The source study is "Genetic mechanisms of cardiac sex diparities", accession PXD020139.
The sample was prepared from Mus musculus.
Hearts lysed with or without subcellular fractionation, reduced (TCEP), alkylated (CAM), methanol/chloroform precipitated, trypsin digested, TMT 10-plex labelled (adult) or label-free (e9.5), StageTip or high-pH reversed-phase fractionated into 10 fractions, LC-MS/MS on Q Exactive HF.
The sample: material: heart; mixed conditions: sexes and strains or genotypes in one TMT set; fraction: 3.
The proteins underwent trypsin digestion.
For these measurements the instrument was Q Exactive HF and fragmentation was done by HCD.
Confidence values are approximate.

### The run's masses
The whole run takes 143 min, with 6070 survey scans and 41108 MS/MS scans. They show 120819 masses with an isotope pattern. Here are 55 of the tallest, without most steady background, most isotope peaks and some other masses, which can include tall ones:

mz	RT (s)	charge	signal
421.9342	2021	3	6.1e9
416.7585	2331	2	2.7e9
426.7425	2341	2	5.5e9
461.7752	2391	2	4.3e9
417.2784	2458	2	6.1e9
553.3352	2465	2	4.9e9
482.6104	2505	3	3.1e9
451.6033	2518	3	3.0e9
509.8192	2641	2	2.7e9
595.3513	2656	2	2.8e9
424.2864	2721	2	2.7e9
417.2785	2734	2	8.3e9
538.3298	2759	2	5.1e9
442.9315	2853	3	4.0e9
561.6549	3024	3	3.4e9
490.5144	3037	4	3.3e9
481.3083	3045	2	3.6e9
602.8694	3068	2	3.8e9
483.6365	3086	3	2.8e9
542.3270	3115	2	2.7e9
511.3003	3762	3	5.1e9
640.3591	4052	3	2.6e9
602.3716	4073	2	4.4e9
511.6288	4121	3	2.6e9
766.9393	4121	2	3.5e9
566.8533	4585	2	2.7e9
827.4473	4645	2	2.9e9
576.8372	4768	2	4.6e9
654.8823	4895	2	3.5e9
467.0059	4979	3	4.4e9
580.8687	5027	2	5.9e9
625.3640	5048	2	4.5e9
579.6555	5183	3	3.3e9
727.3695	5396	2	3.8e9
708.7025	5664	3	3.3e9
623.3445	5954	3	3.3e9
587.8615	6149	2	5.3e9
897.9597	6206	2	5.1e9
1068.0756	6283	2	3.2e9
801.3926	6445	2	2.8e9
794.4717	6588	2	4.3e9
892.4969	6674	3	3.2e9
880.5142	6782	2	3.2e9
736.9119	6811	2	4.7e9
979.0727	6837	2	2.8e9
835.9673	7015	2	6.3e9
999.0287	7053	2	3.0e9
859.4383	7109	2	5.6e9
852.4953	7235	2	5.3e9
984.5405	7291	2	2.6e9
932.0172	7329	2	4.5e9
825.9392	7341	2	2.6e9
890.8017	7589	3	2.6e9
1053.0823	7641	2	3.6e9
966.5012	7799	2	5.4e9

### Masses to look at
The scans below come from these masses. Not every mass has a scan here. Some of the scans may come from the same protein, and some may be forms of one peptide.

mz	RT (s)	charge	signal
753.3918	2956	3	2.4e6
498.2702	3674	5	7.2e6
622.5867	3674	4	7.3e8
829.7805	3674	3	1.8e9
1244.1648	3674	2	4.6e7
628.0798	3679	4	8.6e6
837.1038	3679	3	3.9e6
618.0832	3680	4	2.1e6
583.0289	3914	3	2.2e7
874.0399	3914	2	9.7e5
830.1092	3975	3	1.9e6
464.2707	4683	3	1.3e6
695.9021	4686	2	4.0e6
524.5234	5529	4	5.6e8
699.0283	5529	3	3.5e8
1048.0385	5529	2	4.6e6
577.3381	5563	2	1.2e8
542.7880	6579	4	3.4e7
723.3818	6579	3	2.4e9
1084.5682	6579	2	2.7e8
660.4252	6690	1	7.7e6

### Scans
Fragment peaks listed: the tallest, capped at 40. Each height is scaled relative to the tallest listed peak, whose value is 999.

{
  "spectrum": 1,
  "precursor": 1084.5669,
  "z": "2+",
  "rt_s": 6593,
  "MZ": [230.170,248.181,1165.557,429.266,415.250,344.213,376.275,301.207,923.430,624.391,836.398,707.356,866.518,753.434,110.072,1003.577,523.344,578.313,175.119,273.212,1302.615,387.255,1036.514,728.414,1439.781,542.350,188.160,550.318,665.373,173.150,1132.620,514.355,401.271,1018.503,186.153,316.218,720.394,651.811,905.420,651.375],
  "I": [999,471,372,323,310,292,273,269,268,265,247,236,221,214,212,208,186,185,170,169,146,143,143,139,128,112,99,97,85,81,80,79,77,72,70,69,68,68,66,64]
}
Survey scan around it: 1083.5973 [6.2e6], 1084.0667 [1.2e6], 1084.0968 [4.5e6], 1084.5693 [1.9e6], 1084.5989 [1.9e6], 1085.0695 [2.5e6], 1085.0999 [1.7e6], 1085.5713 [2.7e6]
Rank 1: [TMT6plex]-NAYEESLEHLETFK[TMT6plex]
Assignment confidence: 99%
Protein: Myosin-6 (Myh6, Q02566) (or a close relative)
Peaks accounted for: 230.170 [cleaved tag], 1165.557 [b8], 415.250 [b2], 344.213 [b1], 376.275 [y1], 923.430 [b6], 624.391 [y3], 836.398 [b5], 707.356 [b4], 866.518 [y5], 753.434 [y4], 110.072 [immonium H], 1003.577 [y6], 523.344 [y2], 578.313 [b3], 1302.615 [b9], 387.255 [a2], 1036.514 [b7], 550.318 [a3], 1132.620 [y7], 1018.503 [b7-H2O], 316.218 [a1], 651.811 [b9^2], 905.420 [b6-H2O]

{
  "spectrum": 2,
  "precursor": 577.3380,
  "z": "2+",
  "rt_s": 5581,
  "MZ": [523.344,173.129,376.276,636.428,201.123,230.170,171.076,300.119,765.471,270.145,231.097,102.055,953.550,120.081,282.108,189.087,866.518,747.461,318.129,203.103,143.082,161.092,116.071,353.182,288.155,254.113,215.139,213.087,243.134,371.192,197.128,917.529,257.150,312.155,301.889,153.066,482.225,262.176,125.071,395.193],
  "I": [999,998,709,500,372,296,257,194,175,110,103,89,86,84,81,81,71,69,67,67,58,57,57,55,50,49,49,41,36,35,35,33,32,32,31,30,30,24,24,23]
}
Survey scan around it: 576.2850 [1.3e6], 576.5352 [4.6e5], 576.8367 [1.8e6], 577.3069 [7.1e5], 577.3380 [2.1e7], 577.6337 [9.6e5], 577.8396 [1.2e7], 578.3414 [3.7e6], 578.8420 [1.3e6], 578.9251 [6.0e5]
Rank 1: SLSTELFK[TMT6plex]
Assignment confidence: 50%
Other contenders: SLSTEIFK[TMT6plex] (50%)
The sequence fits with Ile and with Leu.
Protein: Myosin-6 (Myh6, Q02566) (or a close relative)
Peaks accounted for, assuming the first: 523.344 [y2], 173.129 [a2], 376.276 [y1], 636.428 [y3], 201.123 [b2], 230.170 [cleaved tag], 171.076 [int. ST-H2O], 300.119 [int. STE-H2O], 765.471 [y4], 270.145 [b3-H2O], 231.097 [int. TE], 102.055 [immonium E], 953.550 [y6], 120.081 [immonium F], 189.087 [int. ST], 866.518 [y5], 747.461 [y4-H2O], 318.129 [int. STE], 203.103 [int. TE-CO], 161.092 [int. ST-CO], 288.155 [b3], 215.139 [int. EL-CO], 213.087 [int. TE-H2O], 243.134 [int. EL], 371.192 [b4-H2O]

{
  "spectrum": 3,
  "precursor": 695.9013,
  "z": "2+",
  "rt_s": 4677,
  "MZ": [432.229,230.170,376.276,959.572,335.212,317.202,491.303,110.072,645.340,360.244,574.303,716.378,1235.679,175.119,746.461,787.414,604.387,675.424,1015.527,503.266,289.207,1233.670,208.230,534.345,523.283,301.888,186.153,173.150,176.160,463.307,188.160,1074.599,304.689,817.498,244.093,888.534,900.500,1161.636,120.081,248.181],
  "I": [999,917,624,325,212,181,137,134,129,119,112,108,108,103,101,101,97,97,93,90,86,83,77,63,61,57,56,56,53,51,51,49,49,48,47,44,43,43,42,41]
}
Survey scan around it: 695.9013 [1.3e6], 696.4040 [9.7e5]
Rank 1: [TMT6plex]-SN[Deamidated]AAAAALDK[TMT6plex]
Assignment confidence: 99%
Protein: Myosin-6 (Myh6, Q02566) (or a close relative)
Peaks accounted for: 432.229 [b2], 230.170 [cleaved tag], 376.276 [y1], 959.572 [y8], 317.202 [b1], 491.303 [y2], 645.340 [b5], 574.303 [b4], 716.378 [b6], 746.461 [y5], 787.414 [b7], 604.387 [y3], 675.424 [y4], 1015.527 [b9], 503.266 [b3], 289.207 [a1], 1074.599 [y9], 817.498 [y6], 888.534 [y7], 900.500 [b8]

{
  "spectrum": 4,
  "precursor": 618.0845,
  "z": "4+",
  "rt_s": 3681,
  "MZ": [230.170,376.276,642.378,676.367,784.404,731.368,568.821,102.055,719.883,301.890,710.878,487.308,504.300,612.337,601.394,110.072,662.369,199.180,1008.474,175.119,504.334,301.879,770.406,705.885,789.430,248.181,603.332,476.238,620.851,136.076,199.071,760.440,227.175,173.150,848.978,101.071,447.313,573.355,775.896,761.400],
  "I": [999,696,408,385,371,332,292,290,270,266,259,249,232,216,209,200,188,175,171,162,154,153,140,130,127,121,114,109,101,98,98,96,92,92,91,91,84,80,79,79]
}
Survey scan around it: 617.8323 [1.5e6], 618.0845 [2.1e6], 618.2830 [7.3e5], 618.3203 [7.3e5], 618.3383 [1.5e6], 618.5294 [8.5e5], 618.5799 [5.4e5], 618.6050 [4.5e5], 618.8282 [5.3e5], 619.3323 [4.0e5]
Rank 1: [TMT6plex]-QK[TMT6plex]YEESQSELESS[Dehydrated]QK[TMT6plex]
Assignment confidence: 75%
Other contenders: [TMT6plex]-QK[TMT6plex]YEESQSELES[Dehydrated]SQK[TMT6plex] (10%)
The peaks do not settle the modification site.
Protein: Myosin-6 (Myh6, Q02566) (or a close relative)
Peaks accounted for, assuming the first: 230.170 [cleaved tag], 376.276 [y1], 642.378 [y4-H2O], 676.367 [b7^2], 784.404 [b9^2], 568.821 [b5^2], 102.055 [immonium E], 719.883 [b8^2], 710.878 [b8-H2O^2], 487.308 [y2-NH3], 504.300 [b4^2], 612.337 [b6^2], 504.334 [y2], 789.430 [y5], 603.332 [b6-H2O^2], 136.076 [immonium Y], 101.071 [immonium Q], 573.355 [y3], 775.896 [b9-NH3^2]

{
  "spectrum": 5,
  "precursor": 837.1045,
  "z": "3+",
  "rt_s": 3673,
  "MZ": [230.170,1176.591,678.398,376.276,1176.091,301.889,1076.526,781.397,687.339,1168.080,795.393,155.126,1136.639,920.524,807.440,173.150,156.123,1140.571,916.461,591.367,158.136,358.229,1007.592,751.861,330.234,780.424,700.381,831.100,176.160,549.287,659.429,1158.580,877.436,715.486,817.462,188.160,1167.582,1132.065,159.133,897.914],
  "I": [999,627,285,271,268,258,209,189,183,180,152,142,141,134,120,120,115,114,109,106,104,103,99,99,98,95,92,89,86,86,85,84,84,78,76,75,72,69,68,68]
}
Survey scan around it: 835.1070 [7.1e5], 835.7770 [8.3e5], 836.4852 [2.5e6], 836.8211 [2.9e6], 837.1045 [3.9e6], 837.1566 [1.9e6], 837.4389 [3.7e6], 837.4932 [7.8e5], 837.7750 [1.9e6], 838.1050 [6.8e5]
Rank 1: [TMT6plex]-QK[TMT6plex]YEESQSELESSQK[TMT6plex] + a sodium ion in place of a proton (+21.982 Da) (site open)
Assignment confidence: 90%
Protein: Myosin-6 (Myh6, Q02566) (or a close relative)
Peaks accounted for: 230.170 [cleaved tag], 678.398 [y4], 376.276 [y1], 687.339 [y10^2], 795.393 [b9^2], 1136.639 [b5], 920.524 [y6], 807.440 [y5], 1140.571 [y8-H2O], 916.461 [b11^2], 591.367 [y3], 358.229 [b1], 1007.592 [b4], 751.861 [y11^2], 330.234 [a1], 831.100 [precursor-H2O^3], 1158.580 [y8], 715.486 [b2], 897.914 [y13^2]

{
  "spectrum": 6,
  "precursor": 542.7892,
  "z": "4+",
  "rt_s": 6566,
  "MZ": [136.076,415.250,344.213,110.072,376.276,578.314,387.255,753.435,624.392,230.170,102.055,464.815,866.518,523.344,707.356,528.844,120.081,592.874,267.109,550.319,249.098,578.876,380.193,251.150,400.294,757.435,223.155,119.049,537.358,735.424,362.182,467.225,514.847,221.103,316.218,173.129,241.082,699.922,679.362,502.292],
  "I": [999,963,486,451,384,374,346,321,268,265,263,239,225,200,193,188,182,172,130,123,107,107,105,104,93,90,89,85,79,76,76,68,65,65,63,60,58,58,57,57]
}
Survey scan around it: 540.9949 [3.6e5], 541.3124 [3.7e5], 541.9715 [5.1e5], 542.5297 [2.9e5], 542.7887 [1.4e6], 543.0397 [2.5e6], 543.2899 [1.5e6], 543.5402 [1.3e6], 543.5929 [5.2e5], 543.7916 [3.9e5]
Same neutral mass as scan 1, in a different charge state and at about the same time. Recurring here: that scan's b2, b3, b4, y1, y2, y3, y4 and y5.
Rank 1: [TMT6plex]-NAYEESLEHLETFK[TMT6plex]
Assignment confidence: 99%
Protein: Myosin-6 (Myh6, Q02566) (or a close relative)
Peaks accounted for: 136.076 [immonium Y], 415.250 [b2], 344.213 [b1], 110.072 [immonium H], 376.276 [y1], 578.314 [b3], 387.255 [a2], 753.435 [y4], 624.392 [y3], 230.170 [cleaved tag], 102.055 [immonium E], 866.518 [y5], 523.344 [y2], 707.356 [b4], 120.081 [immonium F], 267.109 [int. EH], 550.319 [a3], 249.098 [int. EH-H2O], 380.193 [int. LEH], 251.150 [int. HL], 223.155 [int. HL-CO], 735.424 [y4-H2O], 362.182 [int. LEH-H2O], 467.225 [int. SLEH], 316.218 [a1], 679.362 [a4], 502.292 [y6^2]

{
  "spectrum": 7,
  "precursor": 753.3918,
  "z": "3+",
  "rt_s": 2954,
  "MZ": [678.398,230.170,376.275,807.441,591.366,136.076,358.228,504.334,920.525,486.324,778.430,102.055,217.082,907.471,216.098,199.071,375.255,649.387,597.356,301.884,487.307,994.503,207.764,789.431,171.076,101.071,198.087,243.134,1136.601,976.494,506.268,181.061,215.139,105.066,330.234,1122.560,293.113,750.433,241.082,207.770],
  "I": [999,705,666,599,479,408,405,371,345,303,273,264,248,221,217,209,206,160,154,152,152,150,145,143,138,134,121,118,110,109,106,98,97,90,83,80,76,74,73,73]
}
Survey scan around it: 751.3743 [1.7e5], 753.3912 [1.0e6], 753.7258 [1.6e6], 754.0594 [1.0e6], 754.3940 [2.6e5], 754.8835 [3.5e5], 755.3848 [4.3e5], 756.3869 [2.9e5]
Compared with scan 5, the neutral mass is about 251.14 Da lighter. Shared peaks include that scan's y1, y3, y4, y5 and y6.
Rank 1: QK[TMT6plex]YEESQSELESSQK[TMT6plex]
Assignment confidence: 98%
Protein: Myosin-6 (Myh6, Q02566) (or a close relative)
Peaks accounted for: 678.398 [y4], 230.170 [cleaved tag], 376.275 [y1], 807.441 [y5], 591.366 [y3], 136.076 [immonium Y], 504.334 [y2], 920.525 [y6], 486.324 [b2], 778.430 [b4], 102.055 [immonium E], 217.082 [int. ES], 907.471 [b5], 216.098 [int. SQ], 199.071 [int. ES-H2O], 649.387 [b3], 487.307 [y2-NH3], 994.503 [b6], 789.431 [y5-H2O], 101.071 [a1], 198.087 [int. SQ-H2O], 243.134 [int. EL], 1136.601 [y8], 976.494 [b6-H2O], 215.139 [int. EL-CO], 1122.560 [b7], 293.113 [int. YE], 750.433 [a4]

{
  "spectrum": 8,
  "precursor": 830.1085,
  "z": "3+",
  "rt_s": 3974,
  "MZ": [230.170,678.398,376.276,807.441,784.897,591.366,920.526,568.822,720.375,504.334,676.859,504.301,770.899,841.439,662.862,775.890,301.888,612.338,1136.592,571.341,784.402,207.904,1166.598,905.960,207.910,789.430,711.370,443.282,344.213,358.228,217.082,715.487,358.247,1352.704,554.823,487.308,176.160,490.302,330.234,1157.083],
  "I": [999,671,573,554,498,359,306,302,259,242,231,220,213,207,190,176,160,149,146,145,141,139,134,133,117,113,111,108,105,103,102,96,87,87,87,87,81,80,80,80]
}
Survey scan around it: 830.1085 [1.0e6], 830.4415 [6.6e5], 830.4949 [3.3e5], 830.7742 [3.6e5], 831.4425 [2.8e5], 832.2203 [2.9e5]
Relative to scan 7, the neutral mass is about 230.15 Da heavier. Recurring here: that scan's y1, y2, y3, y4, y5, y6 and y8. Moved by the same mass: that scan's b7 to 1352.704.
Rank 1: [TMT6plex]-QK[TMT6plex]YEESQ[Deamidated]SELESSQK[TMT6plex]
Assignment confidence: 99%
Protein: Myosin-6 (Myh6, Q02566) (or a close relative)
Peaks accounted for: 230.170 [cleaved tag], 678.398 [y4], 376.276 [y1], 807.441 [y5], 784.897 [b9^2], 591.366 [y3], 920.526 [y6], 568.822 [b5^2], 720.375 [b8^2], 504.334 [y2], 676.859 [b7^2], 504.301 [b4^2], 841.439 [b10^2], 775.890 [b9-H2O^2], 612.338 [b6^2], 1136.592 [y8], 905.960 [b11^2], 789.430 [y5-H2O], 711.370 [b8-H2O^2], 358.228 [b1], 217.082 [int. ES], 715.487 [b2], 358.247 [b2^2], 1352.704 [b7], 487.308 [y2-NH3], 330.234 [a1]

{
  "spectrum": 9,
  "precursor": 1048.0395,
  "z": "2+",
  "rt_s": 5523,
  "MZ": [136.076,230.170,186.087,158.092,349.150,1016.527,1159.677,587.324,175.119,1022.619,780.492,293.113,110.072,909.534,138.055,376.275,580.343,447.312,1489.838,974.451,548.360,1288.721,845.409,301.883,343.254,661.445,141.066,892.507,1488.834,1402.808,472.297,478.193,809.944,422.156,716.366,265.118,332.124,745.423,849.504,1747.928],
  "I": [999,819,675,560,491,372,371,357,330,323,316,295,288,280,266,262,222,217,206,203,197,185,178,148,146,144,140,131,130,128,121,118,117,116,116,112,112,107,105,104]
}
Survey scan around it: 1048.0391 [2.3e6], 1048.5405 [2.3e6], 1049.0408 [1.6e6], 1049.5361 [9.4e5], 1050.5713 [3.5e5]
Rank 1: NAYEESLEHLETFK[TMT6plex]R
Assignment confidence: 99%
Protein: Myosin-6 (Myh6, Q02566) (or a close relative)
Peaks accounted for: 136.076 [immonium Y], 230.170 [cleaved tag], 186.087 [b2], 158.092 [a2], 349.150 [b3], 1159.677 [y7], 175.119 [y1], 1022.619 [y6], 780.492 [y4], 293.113 [int. YE], 110.072 [immonium H], 909.534 [y5], 580.343 [y7^2], 1489.838 [y10 M+1], 1288.721 [y8], 892.507 [y5-NH3], 1488.834 [y10], 478.193 [b4], 422.156 [int. YEE], 265.118 [int. YE-CO], 332.124 [b3-NH3]

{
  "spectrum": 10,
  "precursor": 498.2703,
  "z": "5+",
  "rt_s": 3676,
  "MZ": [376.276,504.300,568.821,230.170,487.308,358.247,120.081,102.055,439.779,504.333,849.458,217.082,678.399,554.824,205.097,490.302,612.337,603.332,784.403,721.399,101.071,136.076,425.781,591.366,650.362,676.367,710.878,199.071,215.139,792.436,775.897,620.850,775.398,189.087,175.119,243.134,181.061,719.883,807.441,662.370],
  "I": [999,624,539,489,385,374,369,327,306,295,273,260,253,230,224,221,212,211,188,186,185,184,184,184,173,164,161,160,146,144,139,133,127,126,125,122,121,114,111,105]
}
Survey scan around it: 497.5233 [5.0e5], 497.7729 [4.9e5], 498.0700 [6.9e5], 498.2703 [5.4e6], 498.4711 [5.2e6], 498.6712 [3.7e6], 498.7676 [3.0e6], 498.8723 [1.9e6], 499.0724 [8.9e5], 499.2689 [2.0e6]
Compared with scan 7, the neutral mass is about 229.16 Da heavier. Recurring here: scan 7's y1, y2, y3, y4 and y5.
Rank 1: [TMT6plex]-QK[TMT6plex]YEESQSELESSQK[TMT6plex]
Assignment confidence: 99%
Protein: Myosin-6 (Myh6, Q02566) (or a close relative)
Peaks accounted for: 376.276 [y1], 504.300 [b4^2], 568.821 [b5^2], 230.170 [cleaved tag], 487.308 [y2-NH3], 358.247 [b2^2], 102.055 [immonium E], 439.779 [b3^2], 504.333 [y2], 217.082 [int. ES], 678.399 [y4], 612.337 [b6^2], 603.332 [b6-H2O^2], 784.403 [b9^2], 101.071 [immonium Q], 136.076 [immonium Y], 591.366 [y3], 676.367 [b7^2], 710.878 [b8-H2O^2], 199.071 [int. ES-H2O], 215.139 [int. EL-CO], 775.897 [b9-NH3^2], 775.398 [b9-H2O^2], 189.087 [int. ES-CO], 243.134 [int. EL], 719.883 [b8^2], 807.441 [y5]

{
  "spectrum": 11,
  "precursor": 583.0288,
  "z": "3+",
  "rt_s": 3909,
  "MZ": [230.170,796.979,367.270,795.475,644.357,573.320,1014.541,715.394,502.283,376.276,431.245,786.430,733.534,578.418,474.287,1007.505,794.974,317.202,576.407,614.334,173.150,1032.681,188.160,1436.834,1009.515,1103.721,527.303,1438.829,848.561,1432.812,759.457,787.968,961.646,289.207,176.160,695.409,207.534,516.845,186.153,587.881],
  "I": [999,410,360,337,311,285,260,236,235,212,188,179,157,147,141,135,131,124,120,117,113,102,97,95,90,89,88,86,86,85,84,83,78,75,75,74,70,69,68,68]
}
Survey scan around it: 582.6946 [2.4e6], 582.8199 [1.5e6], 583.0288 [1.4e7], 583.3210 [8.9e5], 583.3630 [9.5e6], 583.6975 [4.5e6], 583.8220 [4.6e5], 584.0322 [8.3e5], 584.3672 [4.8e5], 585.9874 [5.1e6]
Rank 1: [TMT6plex]-SNAAAAALDK[TMT6plex]K[TMT6plex]
Assignment confidence: 99%
Protein: Myosin-6 (Myh6, Q02566) (or a close relative)
Peaks accounted for: 230.170 [cleaved tag], 367.270 [y2^2], 644.357 [b5], 573.320 [b4], 1014.541 [b9], 715.394 [b6], 502.283 [b3], 376.276 [y1], 431.245 [b2], 786.430 [b7], 733.534 [y2], 474.287 [a3], 317.202 [b1], 1032.681 [y5], 1103.721 [y6], 848.561 [y3], 961.646 [y4], 289.207 [a1], 516.845 [y5^2], 587.881 [y7^2]

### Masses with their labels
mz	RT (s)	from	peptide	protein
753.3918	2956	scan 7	QK[TMT6plex]YEESQSELESSQK[TMT6plex]	Myh6 (or a close relative)
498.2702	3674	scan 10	[TMT6plex]-QK[TMT6plex]YEESQSELESSQK[TMT6plex]	Myh6 (or a close relative)
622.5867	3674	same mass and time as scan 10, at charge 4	[TMT6plex]-QK[TMT6plex]YEESQSELESSQK[TMT6plex]	Myh6 (or a close relative)
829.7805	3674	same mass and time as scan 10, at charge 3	[TMT6plex]-QK[TMT6plex]YEESQSELESSQK[TMT6plex]	Myh6 (or a close relative)
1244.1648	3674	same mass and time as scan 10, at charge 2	[TMT6plex]-QK[TMT6plex]YEESQSELESSQK[TMT6plex]	Myh6 (or a close relative)
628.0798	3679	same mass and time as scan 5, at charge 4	[TMT6plex]-QK[TMT6plex]YEESQSELESSQK[TMT6plex] with a sodium ion in place of a proton (+21.982 Da); the site is not settled	Myh6 (or a close relative)
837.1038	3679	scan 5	[TMT6plex]-QK[TMT6plex]YEESQSELESSQK[TMT6plex] plus a sodium ion in place of a proton (+21.982 Da), site not determined	Myh6 (or a close relative)
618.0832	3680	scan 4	[TMT6plex]-QK[TMT6plex]YEESQSELESS[Dehydrated]QK[TMT6plex] (site uncertain)	Myh6 (or a close relative)
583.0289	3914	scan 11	[TMT6plex]-SNAAAAALDK[TMT6plex]K[TMT6plex]	Myh6 (or a close relative)
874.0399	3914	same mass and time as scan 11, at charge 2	[TMT6plex]-SNAAAAALDK[TMT6plex]K[TMT6plex]	Myh6 (or a close relative)
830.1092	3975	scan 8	[TMT6plex]-QK[TMT6plex]YEESQ[Deamidated]SELESSQK[TMT6plex]	Myh6 (or a close relative)
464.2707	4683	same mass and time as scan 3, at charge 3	[TMT6plex]-SN[Deamidated]AAAAALDK[TMT6plex]	Myh6 (or a close relative)
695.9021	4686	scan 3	[TMT6plex]-SN[Deamidated]AAAAALDK[TMT6plex]	Myh6 (or a close relative)
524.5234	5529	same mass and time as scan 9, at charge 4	NAYEESLEHLETFK[TMT6plex]R	Myh6 (or a close relative)
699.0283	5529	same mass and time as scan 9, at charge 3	NAYEESLEHLETFK[TMT6plex]R	Myh6 (or a close relative)
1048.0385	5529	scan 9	NAYEESLEHLETFK[TMT6plex]R	Myh6 (or a close relative)
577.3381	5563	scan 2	SLSTELFK[TMT6plex] (I or L uncertain)	Myh6 (or a close relative)
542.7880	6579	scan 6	[TMT6plex]-NAYEESLEHLETFK[TMT6plex]	Myh6 (or a close relative)
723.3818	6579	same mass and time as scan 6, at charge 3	[TMT6plex]-NAYEESLEHLETFK[TMT6plex]	Myh6 (or a close relative)
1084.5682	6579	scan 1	[TMT6plex]-NAYEESLEHLETFK[TMT6plex]	Myh6 (or a close relative)
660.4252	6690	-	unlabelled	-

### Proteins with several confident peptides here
- Scans 1, 2, 3, 4, 5, 6, 7, 8, 9, 10 and 11: 6 peptides of Myosin-6 (Myh6, Q02566). These scans cover residues 1437-1447, 1460-1474, 1478-1485 and 1488-1502 of its 1938 residues. Each could also come from a close relative.